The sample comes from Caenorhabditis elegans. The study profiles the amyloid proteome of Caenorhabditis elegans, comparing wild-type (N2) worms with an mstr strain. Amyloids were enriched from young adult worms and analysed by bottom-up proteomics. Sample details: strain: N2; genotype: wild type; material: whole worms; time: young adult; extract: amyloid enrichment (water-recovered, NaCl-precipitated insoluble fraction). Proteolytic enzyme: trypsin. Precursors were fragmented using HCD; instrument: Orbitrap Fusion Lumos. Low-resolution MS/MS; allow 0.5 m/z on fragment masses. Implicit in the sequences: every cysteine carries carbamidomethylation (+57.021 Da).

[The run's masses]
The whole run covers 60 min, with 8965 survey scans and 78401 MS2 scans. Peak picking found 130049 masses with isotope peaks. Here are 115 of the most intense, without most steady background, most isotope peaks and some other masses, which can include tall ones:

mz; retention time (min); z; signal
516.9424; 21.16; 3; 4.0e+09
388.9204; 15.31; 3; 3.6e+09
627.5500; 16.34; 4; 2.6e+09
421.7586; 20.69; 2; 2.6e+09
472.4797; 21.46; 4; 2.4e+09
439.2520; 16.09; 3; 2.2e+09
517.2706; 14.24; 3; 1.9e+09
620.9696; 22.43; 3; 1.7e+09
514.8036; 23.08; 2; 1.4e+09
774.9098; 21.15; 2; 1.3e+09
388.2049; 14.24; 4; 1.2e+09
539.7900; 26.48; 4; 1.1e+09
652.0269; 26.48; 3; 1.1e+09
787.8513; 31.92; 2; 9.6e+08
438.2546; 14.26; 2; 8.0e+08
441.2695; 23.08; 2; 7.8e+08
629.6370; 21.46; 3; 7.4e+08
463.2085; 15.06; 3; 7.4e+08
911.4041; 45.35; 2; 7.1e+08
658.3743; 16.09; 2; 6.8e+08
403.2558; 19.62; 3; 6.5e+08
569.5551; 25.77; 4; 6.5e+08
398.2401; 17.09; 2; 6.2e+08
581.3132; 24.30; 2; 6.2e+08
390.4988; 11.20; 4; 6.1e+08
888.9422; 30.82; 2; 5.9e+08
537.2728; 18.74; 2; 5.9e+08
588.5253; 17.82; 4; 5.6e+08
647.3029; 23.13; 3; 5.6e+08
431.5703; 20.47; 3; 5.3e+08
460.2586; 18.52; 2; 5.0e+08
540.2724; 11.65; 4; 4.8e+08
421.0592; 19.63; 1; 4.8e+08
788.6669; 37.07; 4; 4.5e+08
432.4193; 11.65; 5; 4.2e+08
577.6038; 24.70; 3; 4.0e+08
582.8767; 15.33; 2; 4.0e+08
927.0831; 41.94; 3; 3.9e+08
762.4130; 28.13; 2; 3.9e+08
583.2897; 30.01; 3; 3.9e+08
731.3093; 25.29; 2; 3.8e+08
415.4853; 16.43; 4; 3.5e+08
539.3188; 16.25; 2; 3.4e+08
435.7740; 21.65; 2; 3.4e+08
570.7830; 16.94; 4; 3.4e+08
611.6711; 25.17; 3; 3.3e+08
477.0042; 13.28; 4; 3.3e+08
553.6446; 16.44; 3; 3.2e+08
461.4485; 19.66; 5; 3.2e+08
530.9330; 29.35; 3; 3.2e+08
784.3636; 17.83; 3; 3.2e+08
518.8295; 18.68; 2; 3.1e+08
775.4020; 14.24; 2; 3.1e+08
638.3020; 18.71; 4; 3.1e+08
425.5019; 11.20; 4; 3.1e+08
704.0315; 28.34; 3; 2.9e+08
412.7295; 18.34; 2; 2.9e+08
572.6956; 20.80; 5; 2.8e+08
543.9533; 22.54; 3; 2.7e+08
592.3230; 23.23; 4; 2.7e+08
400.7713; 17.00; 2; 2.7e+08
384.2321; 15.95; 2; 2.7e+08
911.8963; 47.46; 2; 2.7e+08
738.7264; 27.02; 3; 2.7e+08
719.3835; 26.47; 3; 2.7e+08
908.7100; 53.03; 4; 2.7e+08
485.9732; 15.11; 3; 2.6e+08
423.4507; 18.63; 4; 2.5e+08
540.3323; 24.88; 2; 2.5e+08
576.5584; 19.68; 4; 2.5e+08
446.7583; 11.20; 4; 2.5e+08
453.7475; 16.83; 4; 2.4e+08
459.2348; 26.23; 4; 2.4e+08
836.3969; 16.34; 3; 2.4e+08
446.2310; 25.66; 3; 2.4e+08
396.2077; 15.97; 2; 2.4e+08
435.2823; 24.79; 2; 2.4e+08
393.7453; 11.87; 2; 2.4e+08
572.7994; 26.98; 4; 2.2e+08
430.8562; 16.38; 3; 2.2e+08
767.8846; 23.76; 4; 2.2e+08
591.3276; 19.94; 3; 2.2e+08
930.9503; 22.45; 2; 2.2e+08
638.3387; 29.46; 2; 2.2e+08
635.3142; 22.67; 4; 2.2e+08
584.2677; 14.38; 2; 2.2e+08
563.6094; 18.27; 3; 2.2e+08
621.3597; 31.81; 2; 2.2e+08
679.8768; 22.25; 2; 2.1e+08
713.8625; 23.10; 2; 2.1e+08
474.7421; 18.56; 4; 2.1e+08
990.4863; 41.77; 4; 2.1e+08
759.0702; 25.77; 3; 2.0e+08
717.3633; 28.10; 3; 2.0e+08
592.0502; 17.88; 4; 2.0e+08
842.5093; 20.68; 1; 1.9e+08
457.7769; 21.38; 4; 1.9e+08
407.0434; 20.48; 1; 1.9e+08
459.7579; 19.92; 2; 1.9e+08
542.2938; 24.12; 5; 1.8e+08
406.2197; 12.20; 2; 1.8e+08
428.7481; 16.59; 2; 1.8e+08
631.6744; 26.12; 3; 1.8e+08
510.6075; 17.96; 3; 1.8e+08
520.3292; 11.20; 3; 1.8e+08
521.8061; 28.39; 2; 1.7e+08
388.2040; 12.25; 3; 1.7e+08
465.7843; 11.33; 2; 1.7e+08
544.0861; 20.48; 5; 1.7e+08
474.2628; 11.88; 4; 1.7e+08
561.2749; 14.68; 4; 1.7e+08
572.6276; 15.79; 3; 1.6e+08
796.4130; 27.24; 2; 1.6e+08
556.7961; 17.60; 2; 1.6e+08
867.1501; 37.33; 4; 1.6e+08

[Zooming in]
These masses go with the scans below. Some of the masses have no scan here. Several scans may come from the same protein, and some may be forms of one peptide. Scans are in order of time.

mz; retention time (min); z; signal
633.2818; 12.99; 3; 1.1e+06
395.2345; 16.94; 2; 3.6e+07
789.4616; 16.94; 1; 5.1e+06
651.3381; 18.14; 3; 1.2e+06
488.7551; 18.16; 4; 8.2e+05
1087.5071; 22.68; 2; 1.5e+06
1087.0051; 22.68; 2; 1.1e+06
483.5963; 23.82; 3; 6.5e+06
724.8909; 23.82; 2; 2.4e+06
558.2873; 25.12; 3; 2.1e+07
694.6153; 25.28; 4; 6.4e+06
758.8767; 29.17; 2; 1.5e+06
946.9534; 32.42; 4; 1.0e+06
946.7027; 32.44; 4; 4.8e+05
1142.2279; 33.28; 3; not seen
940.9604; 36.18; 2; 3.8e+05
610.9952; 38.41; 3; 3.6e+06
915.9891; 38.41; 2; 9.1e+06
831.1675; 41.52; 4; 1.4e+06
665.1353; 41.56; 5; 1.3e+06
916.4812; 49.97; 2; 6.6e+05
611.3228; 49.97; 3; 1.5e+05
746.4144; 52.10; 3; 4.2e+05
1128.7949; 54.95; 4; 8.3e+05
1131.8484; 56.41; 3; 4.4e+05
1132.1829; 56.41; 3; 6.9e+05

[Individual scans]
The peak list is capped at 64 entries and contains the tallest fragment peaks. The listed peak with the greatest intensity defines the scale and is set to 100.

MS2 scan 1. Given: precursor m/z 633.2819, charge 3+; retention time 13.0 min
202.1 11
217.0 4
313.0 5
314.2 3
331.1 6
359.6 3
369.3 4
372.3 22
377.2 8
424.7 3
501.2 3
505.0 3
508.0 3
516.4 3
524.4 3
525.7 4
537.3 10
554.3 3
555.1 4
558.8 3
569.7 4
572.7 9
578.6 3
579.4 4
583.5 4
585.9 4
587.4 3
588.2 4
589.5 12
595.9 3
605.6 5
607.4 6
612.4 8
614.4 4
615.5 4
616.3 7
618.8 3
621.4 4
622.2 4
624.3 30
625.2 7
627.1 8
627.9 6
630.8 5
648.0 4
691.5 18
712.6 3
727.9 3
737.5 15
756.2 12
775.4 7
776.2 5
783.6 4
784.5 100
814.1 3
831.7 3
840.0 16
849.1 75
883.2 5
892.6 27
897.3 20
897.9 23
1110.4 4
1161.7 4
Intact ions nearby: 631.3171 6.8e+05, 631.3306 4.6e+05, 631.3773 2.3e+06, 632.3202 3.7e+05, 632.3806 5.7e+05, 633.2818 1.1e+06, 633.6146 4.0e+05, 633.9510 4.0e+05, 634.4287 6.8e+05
Fragment annotation: 377.2 is y3 +TTR, 537.3 is y4 +C, 624.3 is y5 +S, 737.5 is y6 +L, 691.5 is y12(2+), 756.2 is y13(2+) +E, 784.5 is y14(2+) +G, 849.1 is y15(2+) +E, 892.6 is y16(2+) +S, 202.1 is b2 +NS, 331.1 is b3 +E, 840.0 is y15-H2O(2+), 589.5 is y16-H2O(3+), 572.7 is b11-H2O(2+) or b11-NH3(2+), 625.2 is y5 M+1
Best hit: NSEGEDRTSGQLSCTTR (0.99)

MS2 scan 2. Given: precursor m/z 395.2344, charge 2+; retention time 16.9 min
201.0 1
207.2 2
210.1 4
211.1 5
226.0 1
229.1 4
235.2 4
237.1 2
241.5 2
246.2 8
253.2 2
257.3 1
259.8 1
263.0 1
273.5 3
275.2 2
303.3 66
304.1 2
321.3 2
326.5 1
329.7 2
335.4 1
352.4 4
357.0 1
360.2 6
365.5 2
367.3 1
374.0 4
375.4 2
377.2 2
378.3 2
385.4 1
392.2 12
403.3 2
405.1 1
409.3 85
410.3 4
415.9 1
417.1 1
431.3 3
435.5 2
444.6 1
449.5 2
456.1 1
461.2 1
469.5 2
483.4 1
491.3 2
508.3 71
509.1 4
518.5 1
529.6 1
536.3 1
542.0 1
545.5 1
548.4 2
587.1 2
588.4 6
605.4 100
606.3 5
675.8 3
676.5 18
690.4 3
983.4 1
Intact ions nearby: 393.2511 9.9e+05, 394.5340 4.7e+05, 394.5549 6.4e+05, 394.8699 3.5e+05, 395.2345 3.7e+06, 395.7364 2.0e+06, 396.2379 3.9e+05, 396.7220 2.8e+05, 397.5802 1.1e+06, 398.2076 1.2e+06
Fragment annotation: 246.2 is y2 +AR, 409.3 is y3 +Y, 508.3 is y4 +V, 605.4 is y5 +P, 303.3 is y5(2+), 676.5 is y6 +A, 229.1 is y2-NH3, 392.2 is y3-NH3, 588.4 is y5-NH3, 410.3 is y3 M+1, 606.3 is y5 M+1
Best hit: IAPVYAR (0.95)

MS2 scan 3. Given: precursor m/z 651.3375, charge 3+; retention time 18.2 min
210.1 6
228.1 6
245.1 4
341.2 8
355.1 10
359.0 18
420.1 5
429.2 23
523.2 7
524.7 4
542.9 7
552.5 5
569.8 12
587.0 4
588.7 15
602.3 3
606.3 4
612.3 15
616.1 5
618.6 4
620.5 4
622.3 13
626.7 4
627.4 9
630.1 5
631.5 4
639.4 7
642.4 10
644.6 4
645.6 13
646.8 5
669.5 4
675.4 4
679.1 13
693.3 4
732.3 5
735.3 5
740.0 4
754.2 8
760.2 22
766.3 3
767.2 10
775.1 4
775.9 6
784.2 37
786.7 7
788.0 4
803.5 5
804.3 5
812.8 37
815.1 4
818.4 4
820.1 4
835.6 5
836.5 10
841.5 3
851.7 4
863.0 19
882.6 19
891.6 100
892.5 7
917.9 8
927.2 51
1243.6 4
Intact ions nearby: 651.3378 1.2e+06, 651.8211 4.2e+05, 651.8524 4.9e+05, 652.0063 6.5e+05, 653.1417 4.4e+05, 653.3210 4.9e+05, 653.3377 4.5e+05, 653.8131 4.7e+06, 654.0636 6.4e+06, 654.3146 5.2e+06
Fragment annotation: 420.1 is y3 +SWK, 1243.6 is y10, 622.3 is y10(2+), 679.1 is y11(2+) +L, 784.2 is y13(2+) +PI, 812.8 is y14(2+) +G, 863.0 is y15(2+) +T, 891.6 is y16(2+) +G, 927.2 is y17(2+) +A, 228.1 is b3 +VAG, 766.3 is b9, 767.2 is b15(2+), 882.6 is y16-H2O(2+), 210.1 is b3-H2O, 569.8 is b12(2+) or y15-H2O(3+), 645.6 is precursor-H2O(3+)
Best hit: VAGTGPILGNTRHEESWK (0.99)

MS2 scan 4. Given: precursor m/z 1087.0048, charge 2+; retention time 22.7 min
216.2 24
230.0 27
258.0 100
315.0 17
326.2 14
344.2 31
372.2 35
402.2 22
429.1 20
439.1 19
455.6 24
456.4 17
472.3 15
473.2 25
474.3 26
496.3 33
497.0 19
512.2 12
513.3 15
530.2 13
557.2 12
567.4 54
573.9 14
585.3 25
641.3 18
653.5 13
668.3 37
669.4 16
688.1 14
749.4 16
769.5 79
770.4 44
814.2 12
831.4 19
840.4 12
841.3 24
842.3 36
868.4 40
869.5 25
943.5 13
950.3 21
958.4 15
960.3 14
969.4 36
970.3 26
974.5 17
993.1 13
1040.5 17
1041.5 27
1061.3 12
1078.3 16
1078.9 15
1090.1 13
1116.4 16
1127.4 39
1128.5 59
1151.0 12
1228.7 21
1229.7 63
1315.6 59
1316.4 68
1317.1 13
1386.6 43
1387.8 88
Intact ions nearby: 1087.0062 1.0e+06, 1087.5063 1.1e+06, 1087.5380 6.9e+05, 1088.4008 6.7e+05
Fragment annotation: 439.1 is y3 +YEK, 496.3 is y4 +G, 567.4 is y5 +A, 668.3 is y6 +T, 769.5 is y7 +T, 868.4 is y8 +V, 969.4 is y9 +T, 1040.5 is y10 +A, 1127.4 is y11 +S, 1228.7 is y12 +T, 1315.6 is y13 +S, 1386.6 is y14 +A, 958.4 is y19(2+), 258.0 is b2 +AW, 372.2 is b3 +N, 473.2 is b4 +T, 641.3 is b6-NH3, 840.4 is b8-H2O, 841.3 is b8-NH3, 1116.4 is b11-NH3, 230.0 is a2, 344.2 is a3, 1078.3 is precursor-H2O(2+), 669.4 is y6 M+1, 770.4 is y7 M+1, 869.5 is y8 M+1, 970.3 is y9 M+1
Best hit: AWNTQGEASTSATVTTAGYEK (0.98)

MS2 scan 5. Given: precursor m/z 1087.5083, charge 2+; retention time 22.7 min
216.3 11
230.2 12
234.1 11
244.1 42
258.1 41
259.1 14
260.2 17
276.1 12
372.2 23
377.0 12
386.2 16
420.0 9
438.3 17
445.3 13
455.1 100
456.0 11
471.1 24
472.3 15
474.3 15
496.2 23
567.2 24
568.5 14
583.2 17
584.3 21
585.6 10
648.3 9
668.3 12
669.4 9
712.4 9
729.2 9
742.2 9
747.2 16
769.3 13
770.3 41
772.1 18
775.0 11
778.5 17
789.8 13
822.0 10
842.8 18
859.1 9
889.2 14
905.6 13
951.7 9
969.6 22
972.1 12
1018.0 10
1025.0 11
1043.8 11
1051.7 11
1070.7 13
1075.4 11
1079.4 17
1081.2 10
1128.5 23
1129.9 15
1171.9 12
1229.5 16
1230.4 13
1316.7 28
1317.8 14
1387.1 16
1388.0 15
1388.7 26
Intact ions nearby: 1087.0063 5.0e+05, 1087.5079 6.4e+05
Fragment annotation: 276.1 is y2 +EK, 496.2 is y4 +GY, 567.2 is y5 +A, 668.3 is y6 +T, 969.6 is y9 +TVT, 1051.7 is y20(2+), 258.1 is b2 +AW, 372.2 is b3 +N, 455.1 is b4-H2O, 583.2 is b5-H2O, 584.3 is b5-NH3, 770.3 is b7-NH3, 230.2 is a2, 445.3 is a4, 769.3 is y7 or b7-H2O, 456.0 is b4-H2O M+1
Best hit: AWNTQGEASTSATVTTAGYEK via the M+1 peak (0.99)

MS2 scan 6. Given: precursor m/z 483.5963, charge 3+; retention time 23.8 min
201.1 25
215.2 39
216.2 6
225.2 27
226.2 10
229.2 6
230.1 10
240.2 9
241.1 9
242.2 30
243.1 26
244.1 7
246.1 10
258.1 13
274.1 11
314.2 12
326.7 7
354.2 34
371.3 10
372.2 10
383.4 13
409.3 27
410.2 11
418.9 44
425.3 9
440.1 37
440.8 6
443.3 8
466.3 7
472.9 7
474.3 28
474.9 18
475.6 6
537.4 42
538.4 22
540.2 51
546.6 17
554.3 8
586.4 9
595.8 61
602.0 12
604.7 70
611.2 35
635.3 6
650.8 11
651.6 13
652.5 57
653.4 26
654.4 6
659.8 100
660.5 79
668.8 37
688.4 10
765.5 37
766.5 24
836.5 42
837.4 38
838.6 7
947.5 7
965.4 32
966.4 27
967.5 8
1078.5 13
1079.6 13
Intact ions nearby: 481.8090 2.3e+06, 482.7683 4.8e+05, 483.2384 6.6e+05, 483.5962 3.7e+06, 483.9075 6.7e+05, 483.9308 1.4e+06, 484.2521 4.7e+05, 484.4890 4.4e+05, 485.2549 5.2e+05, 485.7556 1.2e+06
Fragment annotation: 246.1 is y2 +AR, 409.3 is y3 +Y, 537.4 is y4 +K, 652.5 is y5 +D, 326.7 is y5(2+), 765.5 is y6 +I, 383.4 is y6(2+), 836.5 is y7 +A, 418.9 is y7(2+), 965.4 is y8 +E, 540.2 is y9(2+) +L, 604.7 is y10(2+) +E, 668.8 is y11(2+) +Q, 242.2 is b2 +IQ, 371.3 is b3 +E, 229.2 is y2-NH3, 635.3 is y5-NH3, 947.5 is y8-H2O, 474.3 is y8-H2O(2+), 225.2 is b2-NH3, 354.2 is b3-NH3, 466.3 is b4-H2O, 653.4 is y5 M+1, 766.5 is y6 M+1
Best hit: IQELEAIDKYAR (0.99)

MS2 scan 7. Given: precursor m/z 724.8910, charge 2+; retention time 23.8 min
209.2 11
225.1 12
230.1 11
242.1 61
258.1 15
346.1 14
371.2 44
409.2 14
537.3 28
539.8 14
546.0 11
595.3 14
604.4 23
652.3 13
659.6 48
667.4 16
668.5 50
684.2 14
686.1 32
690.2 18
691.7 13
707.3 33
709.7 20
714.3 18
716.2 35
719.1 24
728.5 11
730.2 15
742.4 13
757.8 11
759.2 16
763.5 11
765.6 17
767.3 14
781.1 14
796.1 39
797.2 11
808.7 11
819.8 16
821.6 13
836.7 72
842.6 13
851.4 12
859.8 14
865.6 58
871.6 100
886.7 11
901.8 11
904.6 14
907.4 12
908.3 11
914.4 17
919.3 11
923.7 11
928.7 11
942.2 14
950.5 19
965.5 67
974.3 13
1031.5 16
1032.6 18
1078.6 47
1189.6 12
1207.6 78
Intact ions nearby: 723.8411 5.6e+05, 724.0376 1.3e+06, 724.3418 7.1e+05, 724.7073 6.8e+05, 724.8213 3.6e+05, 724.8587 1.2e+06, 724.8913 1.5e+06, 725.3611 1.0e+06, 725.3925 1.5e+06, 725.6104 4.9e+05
Same neutral mass as scan 6, in a different charge state and at about the same time. Shared peaks include scan 6's b3, y3, y4, y5, y8, y9(2+), y10(2+) and y11(2+).
Fragment annotation: 409.2 is y3 +YAR, 537.3 is y4 +K, 652.3 is y5 +D, 965.5 is y8 +EAI, 1078.6 is y9 +L, 539.8 is y9(2+), 1207.6 is y10 +E, 604.4 is y10(2+), 668.5 is y11(2+) +Q, 242.1 is b2 +IQ, 371.2 is b3 +E, 684.2 is b6 +LEA, 1189.6 is y10-H2O, 225.1 is b2-NH3, 595.3 is b5-H2O, 667.4 is b6-NH3, 716.2 is precursor-H2O(2+)
Best hit: IQELEAIDKYAR (0.99)

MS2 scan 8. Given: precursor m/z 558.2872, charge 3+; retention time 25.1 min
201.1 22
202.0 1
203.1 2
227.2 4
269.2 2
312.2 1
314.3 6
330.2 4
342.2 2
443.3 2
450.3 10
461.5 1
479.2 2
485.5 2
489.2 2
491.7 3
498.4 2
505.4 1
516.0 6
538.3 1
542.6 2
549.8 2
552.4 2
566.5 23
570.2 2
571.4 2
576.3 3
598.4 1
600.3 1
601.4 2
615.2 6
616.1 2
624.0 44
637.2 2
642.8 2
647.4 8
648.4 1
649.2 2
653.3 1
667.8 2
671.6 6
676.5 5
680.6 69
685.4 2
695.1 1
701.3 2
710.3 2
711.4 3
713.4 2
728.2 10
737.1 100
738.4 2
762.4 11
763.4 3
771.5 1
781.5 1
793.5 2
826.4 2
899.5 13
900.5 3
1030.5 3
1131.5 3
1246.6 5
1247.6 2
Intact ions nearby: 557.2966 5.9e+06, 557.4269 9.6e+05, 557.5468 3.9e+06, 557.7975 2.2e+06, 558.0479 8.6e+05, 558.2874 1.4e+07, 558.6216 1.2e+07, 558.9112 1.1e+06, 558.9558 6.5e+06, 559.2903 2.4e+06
Fragment annotation: 576.3 is y4, 647.4 is y5 +A, 762.4 is y6 +D, 899.5 is y7 +H, 450.3 is y7(2+), 1030.5 is y8 +M, 516.0 is y8(2+), 1131.5 is y9 +T, 566.5 is y9(2+), 1246.6 is y10 +D, 624.0 is y10(2+), 680.6 is y11(2+) +L, 737.1 is y12(2+) +L, 491.7 is y12(3+), 201.1 is b2 +SL, 314.3 is b3 +L, 728.2 is y12-H2O(2+) or y12-NH3(2+), 552.4 is precursor-H2O(3+), 648.4 is y5 M+1, 763.4 is y6 M+1, 900.5 is y7 M+1, 1247.6 is y10 M+1
Best hit: SLLLDTMHDASWKR (0.99)

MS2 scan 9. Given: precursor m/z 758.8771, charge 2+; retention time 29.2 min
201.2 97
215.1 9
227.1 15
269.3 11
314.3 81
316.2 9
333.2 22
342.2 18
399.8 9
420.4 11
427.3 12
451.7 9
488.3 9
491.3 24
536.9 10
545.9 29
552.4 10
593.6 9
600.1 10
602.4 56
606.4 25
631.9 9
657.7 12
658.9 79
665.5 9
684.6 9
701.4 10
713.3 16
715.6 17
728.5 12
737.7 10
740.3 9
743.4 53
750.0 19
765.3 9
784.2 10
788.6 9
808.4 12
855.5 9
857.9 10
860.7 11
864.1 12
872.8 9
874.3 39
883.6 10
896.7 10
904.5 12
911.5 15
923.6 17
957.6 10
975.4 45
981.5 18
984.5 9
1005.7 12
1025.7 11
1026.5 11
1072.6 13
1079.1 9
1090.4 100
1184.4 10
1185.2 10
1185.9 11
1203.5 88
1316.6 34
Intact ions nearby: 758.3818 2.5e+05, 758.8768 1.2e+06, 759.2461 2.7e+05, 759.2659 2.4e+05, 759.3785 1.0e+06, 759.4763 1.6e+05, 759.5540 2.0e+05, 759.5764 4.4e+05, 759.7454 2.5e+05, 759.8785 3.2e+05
Relative to scan 8, the neutral mass is about 156.10 Da lighter. Shared peaks include that scan's b2 and b3. Moved by the same mass: scan 8's y5 to 491.3 (y4 here), y6 to 606.4 (y5 here), y7 to 743.4 (y6 here), y8 to 874.3 (y7 here), y9 to 975.4 (y8 here).
Fragment annotation: 333.2 is y2 +WK, 491.3 is y4 +AS, 606.4 is y5 +D, 743.4 is y6 +H, 874.3 is y7 +M, 975.4 is y8 +T, 488.3 is y8(2+), 1090.4 is y9 +D, 545.9 is y9(2+), 1203.5 is y10 +L, 602.4 is y10(2+), 1316.6 is y11 +L, 658.9 is y11(2+), 715.6 is y12(2+) +L, 201.2 is b2 +SL, 314.3 is b3 +L, 427.3 is b4 +L, 911.5 is b8, 1184.4 is b11 +DAS, 316.2 is y2-NH3, 750.0 is precursor-H2O(2+)
Best hit: SLLLDTMHDASWK (0.99)

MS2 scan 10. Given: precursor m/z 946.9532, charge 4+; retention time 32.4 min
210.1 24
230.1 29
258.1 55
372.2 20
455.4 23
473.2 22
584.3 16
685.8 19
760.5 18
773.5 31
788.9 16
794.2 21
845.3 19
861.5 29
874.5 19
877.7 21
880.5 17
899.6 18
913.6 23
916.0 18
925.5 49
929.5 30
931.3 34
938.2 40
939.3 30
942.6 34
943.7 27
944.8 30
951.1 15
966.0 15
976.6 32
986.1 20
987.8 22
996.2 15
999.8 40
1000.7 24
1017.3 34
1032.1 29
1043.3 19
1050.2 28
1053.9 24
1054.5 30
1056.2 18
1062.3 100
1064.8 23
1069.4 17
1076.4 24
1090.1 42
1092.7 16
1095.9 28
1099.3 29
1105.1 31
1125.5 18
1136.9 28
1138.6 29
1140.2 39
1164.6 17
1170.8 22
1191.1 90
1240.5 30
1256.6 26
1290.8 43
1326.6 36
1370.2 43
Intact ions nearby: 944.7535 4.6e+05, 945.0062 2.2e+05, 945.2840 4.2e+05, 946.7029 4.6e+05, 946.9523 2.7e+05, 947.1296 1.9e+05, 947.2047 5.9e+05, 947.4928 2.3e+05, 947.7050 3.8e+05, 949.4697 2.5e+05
Fragment annotation: 773.5 is y6, 1125.5 is y9 +SQH, 1240.5 is y10 +D, 1053.9 is y17(2+), 1140.2 is y19(2+) +TA, 760.5 is y19(3+), 794.2 is y20(3+) +T, 1290.8 is y22(2+) +TV, 1326.6 is y23(2+) +A, 913.6 is y24(3+) +S, 999.8 is y27(3+) +AST, 1062.3 is y29(3+) +GE, 258.1 is b2 +AW, 372.2 is b3 +N, 584.3 is b5-NH3, 230.1 is a2, 1191.1 is b23(2+) or y20(2+), 942.6 is precursor-H2O(4+)
Best hit: AWNTQGEASTSATVTTAGYEKILYDSQHPVSWER via the M+1 peak (0.95)

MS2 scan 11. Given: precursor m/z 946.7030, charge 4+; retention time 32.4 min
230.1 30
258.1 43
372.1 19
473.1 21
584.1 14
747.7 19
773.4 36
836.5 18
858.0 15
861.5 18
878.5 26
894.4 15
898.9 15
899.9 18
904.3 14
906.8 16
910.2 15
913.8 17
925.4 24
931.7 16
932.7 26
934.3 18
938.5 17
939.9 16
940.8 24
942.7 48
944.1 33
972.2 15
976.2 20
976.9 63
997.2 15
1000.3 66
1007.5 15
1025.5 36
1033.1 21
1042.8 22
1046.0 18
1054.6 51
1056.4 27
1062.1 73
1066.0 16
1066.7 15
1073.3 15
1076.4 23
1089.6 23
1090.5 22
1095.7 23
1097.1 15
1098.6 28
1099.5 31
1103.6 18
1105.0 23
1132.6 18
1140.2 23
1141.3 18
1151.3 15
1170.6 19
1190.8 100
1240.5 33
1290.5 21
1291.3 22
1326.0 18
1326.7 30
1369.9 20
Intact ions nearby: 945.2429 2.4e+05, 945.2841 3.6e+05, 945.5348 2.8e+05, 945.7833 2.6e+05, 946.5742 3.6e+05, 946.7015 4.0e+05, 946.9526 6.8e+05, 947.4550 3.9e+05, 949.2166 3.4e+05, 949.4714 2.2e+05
Fragment annotation: 773.4 is y6, 1240.5 is y10, 944.1 is y15(2+), 1025.5 is y16(2+) +Y, 1089.6 is y18(2+) +AG, 1140.2 is y19(2+) +T, 1190.8 is y20(2+) +T, 1290.5 is y22(2+) +TV, 1326.0 is y23(2+) +A, 1369.9 is y24(2+) +S, 913.8 is y24(3+), 1062.1 is y29(3+), 258.1 is b2 +AW, 372.1 is b3 +N, 230.1 is a2
Best hit: AWNTQGEASTSATVTTAGYEKILYDSQHPVSWER (0.99)

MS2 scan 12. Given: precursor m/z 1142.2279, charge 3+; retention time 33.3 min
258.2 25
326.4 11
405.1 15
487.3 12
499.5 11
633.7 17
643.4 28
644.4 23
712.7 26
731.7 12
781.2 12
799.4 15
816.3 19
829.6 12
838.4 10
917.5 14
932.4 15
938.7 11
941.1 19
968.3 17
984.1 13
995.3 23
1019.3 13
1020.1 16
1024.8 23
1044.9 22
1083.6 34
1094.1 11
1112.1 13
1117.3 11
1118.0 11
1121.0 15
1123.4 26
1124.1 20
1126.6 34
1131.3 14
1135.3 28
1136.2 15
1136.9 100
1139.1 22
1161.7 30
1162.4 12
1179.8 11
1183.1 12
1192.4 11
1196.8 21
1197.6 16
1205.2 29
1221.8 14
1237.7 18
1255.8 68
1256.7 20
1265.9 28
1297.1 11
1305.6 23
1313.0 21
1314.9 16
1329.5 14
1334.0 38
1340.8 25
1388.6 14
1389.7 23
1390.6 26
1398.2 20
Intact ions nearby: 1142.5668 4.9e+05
Fragment annotation: 643.4 is y6, 1083.6 is y10, 1196.8 is y11 +L, 941.1 is y18(2+), 1019.3 is y20(2+) +GV, 1126.6 is y22(2+) +N(deam)V, 1161.7 is y23(2+) +A, 1205.2 is y24(2+) +S, 1255.8 is y25(2+) +T, 1305.6 is y26(2+) +V, 1340.8 is y27(2+) +A, 258.2 is b2 +AW, 487.3 is b4 +ND, 816.3 is b8, 1388.6 is b14, 799.4 is b8-NH3
Best hit: AWNDSGNAVTSAN(deam)VGVQGSEGLLLDTSHPASLQK (0.65); else AWNDSGNAVTSANVGVQ(deam)GSEGLLLDTSHPASLQK (0.05)
Too few site-determining ions to place the modification firmly.

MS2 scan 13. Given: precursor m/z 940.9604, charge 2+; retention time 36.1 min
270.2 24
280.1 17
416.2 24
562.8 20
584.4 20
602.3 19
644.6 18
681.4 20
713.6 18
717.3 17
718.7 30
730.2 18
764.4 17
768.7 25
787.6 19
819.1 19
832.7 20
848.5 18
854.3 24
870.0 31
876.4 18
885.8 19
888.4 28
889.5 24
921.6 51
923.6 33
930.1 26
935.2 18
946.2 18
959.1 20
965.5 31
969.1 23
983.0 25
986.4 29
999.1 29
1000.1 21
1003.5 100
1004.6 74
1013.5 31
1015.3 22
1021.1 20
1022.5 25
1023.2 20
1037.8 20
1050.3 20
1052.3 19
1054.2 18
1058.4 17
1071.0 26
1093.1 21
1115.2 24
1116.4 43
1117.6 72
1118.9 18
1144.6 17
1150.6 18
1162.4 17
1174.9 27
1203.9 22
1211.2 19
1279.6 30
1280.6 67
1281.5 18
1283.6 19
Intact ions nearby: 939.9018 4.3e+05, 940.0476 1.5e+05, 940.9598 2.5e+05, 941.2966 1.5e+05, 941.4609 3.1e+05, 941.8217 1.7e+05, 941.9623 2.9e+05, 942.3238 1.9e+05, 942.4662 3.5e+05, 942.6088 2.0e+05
Fragment annotation: 717.3 is y7, 888.4 is y9 +GN, 1003.5 is y10 +N(deam), 1116.4 is y11 +L, 1279.6 is y12 +Y, 416.2 is b4, 602.3 is b5 +W, 270.2 is b3-H2O, 1022.5 is a9, 1004.6 is y10 M+1
Best hit: TSVQWYLN(deam)GNPLSASSR (0.55); else TSVQWYLNGN(deam)PLSASSR (0.30)
Too few site-determining ions to place the modification firmly.

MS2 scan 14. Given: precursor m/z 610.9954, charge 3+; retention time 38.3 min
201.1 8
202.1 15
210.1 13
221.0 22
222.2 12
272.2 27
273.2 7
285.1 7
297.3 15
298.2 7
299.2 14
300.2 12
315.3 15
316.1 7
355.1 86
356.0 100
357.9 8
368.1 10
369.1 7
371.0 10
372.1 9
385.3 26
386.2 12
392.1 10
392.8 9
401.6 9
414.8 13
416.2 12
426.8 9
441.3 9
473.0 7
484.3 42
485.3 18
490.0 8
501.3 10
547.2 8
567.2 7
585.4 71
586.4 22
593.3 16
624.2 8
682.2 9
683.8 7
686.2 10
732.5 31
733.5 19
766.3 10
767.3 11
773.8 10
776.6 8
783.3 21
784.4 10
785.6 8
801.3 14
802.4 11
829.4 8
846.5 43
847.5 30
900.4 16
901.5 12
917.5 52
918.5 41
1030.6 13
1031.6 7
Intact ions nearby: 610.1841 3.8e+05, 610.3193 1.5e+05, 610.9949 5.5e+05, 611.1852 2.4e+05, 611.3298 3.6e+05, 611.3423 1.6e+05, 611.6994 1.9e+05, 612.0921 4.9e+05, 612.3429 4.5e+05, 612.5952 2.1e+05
Fragment annotation: 272.2 is y2 +PR, 385.3 is y3 +L, 484.3 is y4 +V, 585.4 is y5 +T, 732.5 is y6 +F, 846.5 is y7 +N, 917.5 is y8 +A, 1030.6 is y9 +I, 202.1 is b2 +NS, 315.3 is b3 +L, 501.3 is b5 +GE, 801.3 is b8 +AQT, 355.1 is b4-NH3, 485.3 is y4 M+1, 586.4 is y5 M+1, 733.5 is y6 M+1, 847.5 is y7 M+1, 1031.6 is y9 M+1
Best hit: NSLGEAQTIANFTVLPR (0.99)

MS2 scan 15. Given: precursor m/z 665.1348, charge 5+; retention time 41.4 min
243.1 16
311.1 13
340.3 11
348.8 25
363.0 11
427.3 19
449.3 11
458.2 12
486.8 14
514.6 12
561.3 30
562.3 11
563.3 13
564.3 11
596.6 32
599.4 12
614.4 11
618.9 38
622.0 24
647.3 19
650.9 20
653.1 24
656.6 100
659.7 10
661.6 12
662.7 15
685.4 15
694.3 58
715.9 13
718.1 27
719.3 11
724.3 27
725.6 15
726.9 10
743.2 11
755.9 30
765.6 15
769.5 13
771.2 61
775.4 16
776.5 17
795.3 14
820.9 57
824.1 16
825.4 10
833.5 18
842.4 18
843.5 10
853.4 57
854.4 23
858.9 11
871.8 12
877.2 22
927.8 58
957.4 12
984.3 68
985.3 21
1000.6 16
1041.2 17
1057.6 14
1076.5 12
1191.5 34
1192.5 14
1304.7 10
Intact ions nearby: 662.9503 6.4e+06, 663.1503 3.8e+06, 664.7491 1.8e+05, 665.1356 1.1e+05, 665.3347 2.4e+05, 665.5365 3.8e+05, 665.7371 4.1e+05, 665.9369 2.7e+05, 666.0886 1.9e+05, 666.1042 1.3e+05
Fragment annotation: 599.4 is y4, 842.4 is y7 +SGV, 957.4 is y8 +D, 1191.5 is y10 +PH, 596.6 is y10(2+), 1304.7 is y11 +L, 820.9 is y14(2+) +VHV, 877.2 is y15(2+) +I, 927.8 is y16(2+) +T, 618.9 is y16(3+), 984.3 is y17(2+) +L, 656.6 is y17(3+), 694.3 is y18(3+) +I, 755.9 is y20(3+) +NA, 561.3 is b4, 724.3 is b5 +Y, 363.0 is b5(2+), 853.4 is b6 +E, 427.3 is b6(2+), 622.0 is b10(2+), 825.4 is y7-NH3 or a6, 1000.6 is b17-H2O(2+) or b7, 1076.5 is y19(2+) or y9-H2O, 661.6 is precursor-H2O(5+), 562.3 is b4 M+1, 843.5 is y7 M+1, 854.4 is b6 M+1, 1192.5 is y10 M+1
Best hit: FRQEYEFGNAILTIVHVLPHDSGVYTCR (0.99)

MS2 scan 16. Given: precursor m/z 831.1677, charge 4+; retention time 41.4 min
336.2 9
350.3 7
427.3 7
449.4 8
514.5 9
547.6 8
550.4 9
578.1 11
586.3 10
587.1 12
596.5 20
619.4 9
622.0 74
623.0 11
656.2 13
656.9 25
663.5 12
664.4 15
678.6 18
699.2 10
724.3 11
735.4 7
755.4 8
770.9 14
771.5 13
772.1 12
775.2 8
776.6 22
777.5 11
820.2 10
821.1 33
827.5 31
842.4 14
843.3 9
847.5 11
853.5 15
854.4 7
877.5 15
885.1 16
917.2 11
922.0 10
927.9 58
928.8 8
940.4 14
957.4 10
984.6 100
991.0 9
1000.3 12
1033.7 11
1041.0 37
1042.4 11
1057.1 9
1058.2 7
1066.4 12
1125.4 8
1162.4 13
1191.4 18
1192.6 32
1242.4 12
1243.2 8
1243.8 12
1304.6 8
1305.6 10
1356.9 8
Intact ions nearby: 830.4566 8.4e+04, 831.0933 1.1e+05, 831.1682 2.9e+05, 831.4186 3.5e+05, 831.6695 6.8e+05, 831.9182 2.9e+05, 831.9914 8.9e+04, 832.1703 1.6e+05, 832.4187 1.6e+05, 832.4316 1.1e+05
The same neutral mass as scan 15, at another charge and at about the same time. Shared peaks include scan 15's b6(2+), b10(2+), y7, y8, y10, y10(2+), y11 and y16(2+).
Fragment annotation: 755.4 is y6, 842.4 is y7 +S, 957.4 is y8 +D, 1191.4 is y10 +PH, 596.5 is y10(2+), 1304.6 is y11 +L, 770.9 is y13(2+) +HV, 820.2 is y14(2+) +V, 927.9 is y16(2+) +TI, 1041.0 is y18(2+) +IL, 724.3 is b5, 853.5 is b6 +E, 427.3 is b6(2+), 1000.3 is b7 +F, 586.3 is b9(2+) +GN, 1242.4 is b10 +A, 622.0 is b10(2+), 1066.4 is b18(2+), 827.5 is b21(3+) +PHD, 940.4 is y8-NH3, 843.3 is y7 M+1, 854.4 is b6 M+1
Best hit: FRQEYEFGNAILTIVHVLPHDSGVYTCR (0.99)

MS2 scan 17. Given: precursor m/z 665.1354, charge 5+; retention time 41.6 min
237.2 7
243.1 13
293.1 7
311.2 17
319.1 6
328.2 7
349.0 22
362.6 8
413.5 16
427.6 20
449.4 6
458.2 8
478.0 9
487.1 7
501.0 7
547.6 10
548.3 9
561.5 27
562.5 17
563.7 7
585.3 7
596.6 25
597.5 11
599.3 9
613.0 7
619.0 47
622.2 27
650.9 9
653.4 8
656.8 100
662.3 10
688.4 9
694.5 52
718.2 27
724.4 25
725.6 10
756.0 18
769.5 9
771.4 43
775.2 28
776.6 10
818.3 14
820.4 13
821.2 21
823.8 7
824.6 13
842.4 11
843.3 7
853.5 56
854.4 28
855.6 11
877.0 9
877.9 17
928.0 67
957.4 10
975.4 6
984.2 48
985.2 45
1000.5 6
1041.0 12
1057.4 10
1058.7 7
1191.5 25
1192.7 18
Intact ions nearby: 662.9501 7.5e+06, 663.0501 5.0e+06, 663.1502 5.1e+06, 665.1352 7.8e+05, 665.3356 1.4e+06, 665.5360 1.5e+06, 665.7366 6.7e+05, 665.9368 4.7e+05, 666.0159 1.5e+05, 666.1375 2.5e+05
Same neutral mass as scan 16, at another charge and at about the same time. The peaks in common include that scan's b7, y7, y8, y10, y10(2+), y13(2+), y14(2+) and y18(2+).
Fragment annotation: 599.3 is y4, 842.4 is y7 +SGV, 957.4 is y8 +D, 1191.5 is y10 +PH, 596.6 is y10(2+), 771.4 is y13(2+) +HVL, 820.4 is y14(2+) +V, 877.0 is y15(2+) +I, 585.3 is y15(3+), 619.0 is y16(3+) +T, 984.2 is y17(2+) +L, 656.8 is y17(3+), 1041.0 is y18(2+) +I, 694.5 is y18(3+), 756.0 is y20(3+) +NA, 823.8 is y22(3+) +FG, 561.5 is b4, 724.4 is b5 +Y, 362.6 is b5(2+), 853.5 is b6 +E, 1000.5 is b7 +F, 501.0 is b7(2+), 1057.4 is b8 or b18-H2O(2+), 843.3 is y7 M+1, 854.4 is b6 M+1, 1192.7 is y10 M+1
Best hit: FRQEYEFGNAILTIVHVLPHDSGVYTCR (0.99)

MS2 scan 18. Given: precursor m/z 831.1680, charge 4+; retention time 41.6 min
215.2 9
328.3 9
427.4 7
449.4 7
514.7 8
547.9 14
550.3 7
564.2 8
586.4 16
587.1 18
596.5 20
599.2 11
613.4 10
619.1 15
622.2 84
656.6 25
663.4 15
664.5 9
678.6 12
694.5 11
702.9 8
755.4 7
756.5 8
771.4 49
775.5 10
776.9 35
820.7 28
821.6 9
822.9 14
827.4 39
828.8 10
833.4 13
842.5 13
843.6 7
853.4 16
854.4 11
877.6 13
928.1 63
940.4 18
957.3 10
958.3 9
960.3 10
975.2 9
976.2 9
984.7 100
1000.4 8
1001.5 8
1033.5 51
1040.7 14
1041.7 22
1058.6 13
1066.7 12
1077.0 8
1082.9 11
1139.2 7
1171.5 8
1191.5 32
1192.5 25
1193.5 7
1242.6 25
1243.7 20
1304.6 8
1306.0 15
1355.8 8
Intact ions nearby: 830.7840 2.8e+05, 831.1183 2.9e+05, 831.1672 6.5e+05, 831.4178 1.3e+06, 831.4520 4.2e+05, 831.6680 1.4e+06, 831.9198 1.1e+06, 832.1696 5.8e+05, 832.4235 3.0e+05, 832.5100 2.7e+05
The same precursor as scan 16 and at about the same time. The peaks in common include scan 16's y6, y7, y8, y10, y10(2+), y11, y14(2+) and y18(2+).
Fragment annotation: 599.2 is y4, 755.4 is y6 +GV, 842.5 is y7 +S, 957.3 is y8 +D, 547.9 is y9(2+) +H, 1191.5 is y10 +P, 596.5 is y10(2+), 1304.6 is y11 +L, 820.7 is y14(2+) +VHV, 656.6 is y17(3+) +LTI, 1040.7 is y18(2+) +I, 853.4 is b6, 427.4 is b6(2+), 1000.4 is b7 +F, 1171.5 is b9 +GN, 586.4 is b9(2+), 1242.6 is b10 +A, 622.2 is b10(2+), 1355.8 is b11 +I, 678.6 is b11(2+), 960.3 is b16(2+), 940.4 is y8-NH3, 975.2 is y17-H2O(2+), 843.6 is y7 M+1, 854.4 is b6 M+1, 1192.5 is y10 M+1, 1243.7 is b10 M+1
Best hit: FRQEYEFGNAILTIVHVLPHDSGVYTCR (0.99)

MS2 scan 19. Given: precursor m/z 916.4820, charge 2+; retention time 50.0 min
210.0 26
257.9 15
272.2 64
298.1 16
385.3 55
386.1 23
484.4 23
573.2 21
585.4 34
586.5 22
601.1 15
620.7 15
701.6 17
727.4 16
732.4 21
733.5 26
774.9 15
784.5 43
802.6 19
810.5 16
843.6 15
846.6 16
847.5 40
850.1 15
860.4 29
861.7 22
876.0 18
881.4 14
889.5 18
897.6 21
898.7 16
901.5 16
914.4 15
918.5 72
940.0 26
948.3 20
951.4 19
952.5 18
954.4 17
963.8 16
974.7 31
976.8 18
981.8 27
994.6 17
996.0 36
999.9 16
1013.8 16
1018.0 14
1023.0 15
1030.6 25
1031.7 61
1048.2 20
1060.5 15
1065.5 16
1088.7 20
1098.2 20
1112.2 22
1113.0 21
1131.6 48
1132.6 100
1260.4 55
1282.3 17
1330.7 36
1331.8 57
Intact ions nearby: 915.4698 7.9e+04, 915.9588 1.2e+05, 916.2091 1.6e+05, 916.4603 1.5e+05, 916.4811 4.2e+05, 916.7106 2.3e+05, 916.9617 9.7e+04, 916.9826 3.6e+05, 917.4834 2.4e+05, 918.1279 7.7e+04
Relative to scan 14, this peptide measures about 0.99 Da heavier. The peaks in common include that scan's y2, y3, y4, y5 and y6.
Fragment annotation: 272.2 is y2 +PR, 385.3 is y3 +L, 484.4 is y4 +V, 585.4 is y5 +T, 732.4 is y6 +F, 847.5 is y7 +N(deam), 918.5 is y8 +A, 1031.7 is y9 +I, 1132.6 is y10 +T, 1331.8 is y12 +AQ, 914.4 is b9, 901.5 is y8-NH3, 298.1 is b3-NH3, 1330.7 is b13-H2O
Best hit: NSLGEAQTIAN(deam)FTVLPR (0.90)

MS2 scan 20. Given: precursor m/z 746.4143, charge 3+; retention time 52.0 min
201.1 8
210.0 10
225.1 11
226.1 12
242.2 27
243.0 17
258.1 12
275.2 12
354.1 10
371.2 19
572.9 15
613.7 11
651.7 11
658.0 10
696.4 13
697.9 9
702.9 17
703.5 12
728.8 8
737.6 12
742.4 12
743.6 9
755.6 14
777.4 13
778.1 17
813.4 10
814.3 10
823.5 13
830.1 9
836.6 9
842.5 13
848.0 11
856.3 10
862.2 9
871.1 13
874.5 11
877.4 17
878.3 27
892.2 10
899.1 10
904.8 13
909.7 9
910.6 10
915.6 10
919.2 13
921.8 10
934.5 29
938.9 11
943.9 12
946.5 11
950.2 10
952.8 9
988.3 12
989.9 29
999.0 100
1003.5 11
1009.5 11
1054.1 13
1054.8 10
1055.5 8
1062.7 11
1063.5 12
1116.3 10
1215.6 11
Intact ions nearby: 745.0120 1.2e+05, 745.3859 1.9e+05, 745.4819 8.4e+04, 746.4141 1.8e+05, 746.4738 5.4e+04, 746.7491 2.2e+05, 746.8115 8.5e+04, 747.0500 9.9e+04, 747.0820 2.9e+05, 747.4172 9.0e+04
Fragment annotation: 275.2 is y2 +QK, 1215.6 is y10, 728.8 is y12(2+) +KI, 777.4 is y13(2+) +P, 877.4 is y15(2+) +EA, 999.0 is y17(2+) +EL, 1062.7 is y18(2+) +Q, 242.2 is b2 +IQ, 371.2 is b3 +E, 909.7 is b8, 225.1 is b2-NH3
Best hit: IQELEAPKIVEEIEEIVQK (0.98)

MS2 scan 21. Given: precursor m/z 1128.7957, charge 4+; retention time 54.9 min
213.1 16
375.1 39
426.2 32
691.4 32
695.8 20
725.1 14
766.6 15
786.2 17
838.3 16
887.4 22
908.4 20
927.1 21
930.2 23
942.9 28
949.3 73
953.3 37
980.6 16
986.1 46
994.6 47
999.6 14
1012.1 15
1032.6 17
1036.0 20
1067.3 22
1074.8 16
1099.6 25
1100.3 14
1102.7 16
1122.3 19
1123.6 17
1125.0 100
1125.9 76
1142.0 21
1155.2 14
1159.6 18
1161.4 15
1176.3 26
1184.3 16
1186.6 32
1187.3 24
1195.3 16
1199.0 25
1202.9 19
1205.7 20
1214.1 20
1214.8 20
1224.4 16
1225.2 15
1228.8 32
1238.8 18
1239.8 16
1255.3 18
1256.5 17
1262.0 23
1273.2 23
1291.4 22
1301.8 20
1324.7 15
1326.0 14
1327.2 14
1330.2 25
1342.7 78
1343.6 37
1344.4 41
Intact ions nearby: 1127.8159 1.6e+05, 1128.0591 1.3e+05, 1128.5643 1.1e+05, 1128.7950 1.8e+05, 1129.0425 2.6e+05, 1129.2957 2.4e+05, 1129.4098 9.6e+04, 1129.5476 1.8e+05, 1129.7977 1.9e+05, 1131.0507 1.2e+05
Fragment annotation: 375.1 is y3 +SLR, 691.4 is y6 +GCV, 838.3 is y7 +F, 953.3 is y8 +D, 1067.3 is y9 +N, 1255.3 is y11 +TS, 1342.7 is y12 +S, 213.1 is b2 +LV, 766.6 is b13(2+), 1036.0 is b17(2+), 1343.6 is y12 M+1
Best hit: LVPVNDPNLRVQWFYNDQPLMESNWISTSNDFGCVSLR via the M+1 peak (0.85)

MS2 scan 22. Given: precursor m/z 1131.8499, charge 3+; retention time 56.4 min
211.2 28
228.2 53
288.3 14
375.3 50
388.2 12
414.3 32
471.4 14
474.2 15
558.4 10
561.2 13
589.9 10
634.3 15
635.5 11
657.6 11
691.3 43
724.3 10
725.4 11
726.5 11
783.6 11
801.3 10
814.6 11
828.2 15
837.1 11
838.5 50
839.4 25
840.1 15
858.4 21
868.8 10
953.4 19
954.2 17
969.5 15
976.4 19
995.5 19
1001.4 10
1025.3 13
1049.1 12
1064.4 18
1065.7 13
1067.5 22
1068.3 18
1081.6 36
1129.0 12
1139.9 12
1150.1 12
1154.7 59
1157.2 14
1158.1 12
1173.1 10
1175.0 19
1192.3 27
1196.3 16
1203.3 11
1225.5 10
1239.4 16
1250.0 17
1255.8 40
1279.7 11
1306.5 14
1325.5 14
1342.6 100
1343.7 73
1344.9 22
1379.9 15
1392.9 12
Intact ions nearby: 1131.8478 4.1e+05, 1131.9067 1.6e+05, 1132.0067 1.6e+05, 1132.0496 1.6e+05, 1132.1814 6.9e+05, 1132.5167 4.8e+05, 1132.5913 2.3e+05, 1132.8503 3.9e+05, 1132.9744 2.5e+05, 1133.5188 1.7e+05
Fragment annotation: 288.3 is y2 +LR, 375.3 is y3 +S, 474.2 is y4 +V, 634.3 is y5 +C, 691.3 is y6 +G, 1067.5 is y9 +NDF, 1154.7 is y10 +S, 1342.6 is y12 +ST, 1157.2 is y20(2+), 228.2 is b2 +VQ, 414.3 is b3 +W, 561.2 is b4 +F, 724.3 is b5 +Y, 1081.6 is b8 +NDQ, 1064.4 is b8-NH3, 838.5 is y7 or b6, 953.4 is y8 or b7, 1068.3 is y9 M+1, 1343.7 is y12 M+1
Best hit: VQWFYNDQPLMESNWISTSNDFGCVSLR (0.99)

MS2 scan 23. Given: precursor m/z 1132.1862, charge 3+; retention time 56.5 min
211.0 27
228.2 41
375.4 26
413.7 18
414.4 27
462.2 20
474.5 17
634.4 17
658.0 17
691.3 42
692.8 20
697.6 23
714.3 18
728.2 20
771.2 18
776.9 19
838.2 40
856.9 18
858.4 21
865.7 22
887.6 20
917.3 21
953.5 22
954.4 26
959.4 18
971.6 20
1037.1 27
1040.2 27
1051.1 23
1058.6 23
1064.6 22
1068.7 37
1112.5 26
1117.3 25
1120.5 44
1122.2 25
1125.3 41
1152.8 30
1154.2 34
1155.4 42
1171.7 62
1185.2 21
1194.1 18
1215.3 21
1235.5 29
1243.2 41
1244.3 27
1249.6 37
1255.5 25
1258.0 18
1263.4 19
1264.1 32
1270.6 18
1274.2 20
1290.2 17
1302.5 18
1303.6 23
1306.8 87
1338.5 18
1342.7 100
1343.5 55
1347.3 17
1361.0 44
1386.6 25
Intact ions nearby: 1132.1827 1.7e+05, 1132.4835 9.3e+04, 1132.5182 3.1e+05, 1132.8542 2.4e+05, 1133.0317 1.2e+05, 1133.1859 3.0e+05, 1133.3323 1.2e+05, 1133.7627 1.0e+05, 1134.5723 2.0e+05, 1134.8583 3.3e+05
Fragment annotation: 375.4 is y3 +SLR, 474.5 is y4 +V, 634.4 is y5 +C, 691.3 is y6 +G, 1154.2 is y10, 1255.5 is y11 +T, 1342.7 is y12 +S, 228.2 is b2 +VQ, 1120.5 is b18(2+), 211.0 is b2-NH3, 838.2 is y7 or b6, 953.5 is y8 or b7, 1343.5 is y12 M+1
Best hit: VQWFYNDQPLMESNWISTSNDFGCVSLR via the M+1 peak (0.70); else VQWFYN(deam)DQPLMESNWISTSNDFGCVSLR (0.15)
Deamidation and a 13C precursor both add about 1 Da.

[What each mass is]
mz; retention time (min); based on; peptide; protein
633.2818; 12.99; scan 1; NSEGEDRTSGQLSCTTR; ketn-1
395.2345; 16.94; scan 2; IAPVYAR; ketn-1
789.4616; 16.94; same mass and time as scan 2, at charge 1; IAPVYAR; ketn-1
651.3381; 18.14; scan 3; VAGTGPILGNTRHEESWK; ketn-1
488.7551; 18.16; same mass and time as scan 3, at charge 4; VAGTGPILGNTRHEESWK; ketn-1
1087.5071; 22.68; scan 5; AWNTQGEASTSATVTTAGYEK via the M+1 peak; ketn-1
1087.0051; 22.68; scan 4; AWNTQGEASTSATVTTAGYEK; ketn-1
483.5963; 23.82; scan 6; IQELEAIDKYAR; ketn-1
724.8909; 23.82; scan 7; IQELEAIDKYAR; ketn-1
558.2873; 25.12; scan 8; SLLLDTMHDASWKR; ketn-1
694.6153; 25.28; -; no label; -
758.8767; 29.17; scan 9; SLLLDTMHDASWK; ketn-1
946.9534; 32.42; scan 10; AWNTQGEASTSATVTTAGYEKILYDSQHPVSWER via the M+1 peak; ketn-1
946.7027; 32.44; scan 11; AWNTQGEASTSATVTTAGYEKILYDSQHPVSWER; ketn-1
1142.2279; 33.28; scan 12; AWNDSGNAVTSAN(deam)VGVQGSEGLLLDTSHPASLQK (uncertain); ketn-1, if the peptide is right
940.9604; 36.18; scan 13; TSVQWYLN(deam)GNPLSASSR (site uncertain); ketn-1
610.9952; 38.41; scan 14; NSLGEAQTIANFTVLPR; ketn-1
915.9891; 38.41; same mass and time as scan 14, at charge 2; NSLGEAQTIANFTVLPR; ketn-1
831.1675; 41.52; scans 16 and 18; FRQEYEFGNAILTIVHVLPHDSGVYTCR; ketn-1
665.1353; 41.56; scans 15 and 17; FRQEYEFGNAILTIVHVLPHDSGVYTCR; ketn-1
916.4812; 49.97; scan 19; NSLGEAQTIAN(deam)FTVLPR; ketn-1
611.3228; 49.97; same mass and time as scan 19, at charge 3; NSLGEAQTIAN(deam)FTVLPR; ketn-1
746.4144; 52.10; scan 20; IQELEAPKIVEEIEEIVQK; ketn-1
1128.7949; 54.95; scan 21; LVPVNDPNLRVQWFYNDQPLMESNWISTSNDFGCVSLR via the M+1 peak; ketn-1
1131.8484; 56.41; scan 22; VQWFYNDQPLMESNWISTSNDFGCVSLR; ketn-1
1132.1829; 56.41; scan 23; VQWFYNDQPLMESNWISTSNDFGCVSLR via the M+1 peak (uncertain); ketn-1

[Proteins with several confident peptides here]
- Scans 1, 2, 3, 4, 5, 6, 7, 8, 9, 10, 11, 13, 14, 15, 16, 17, 18, 19, 20, 21, 22 and 23: 14 peptides of Kettin homolog (ketn-1, V6CLP5). These scans cover residues 2223-2236, 2338-2354, 2554-2570, 2601-2617, 2678-2722, 2765-2776, 2836-2916 and 3011-3028 of its 4963 residues. Scan 12 may belong here too.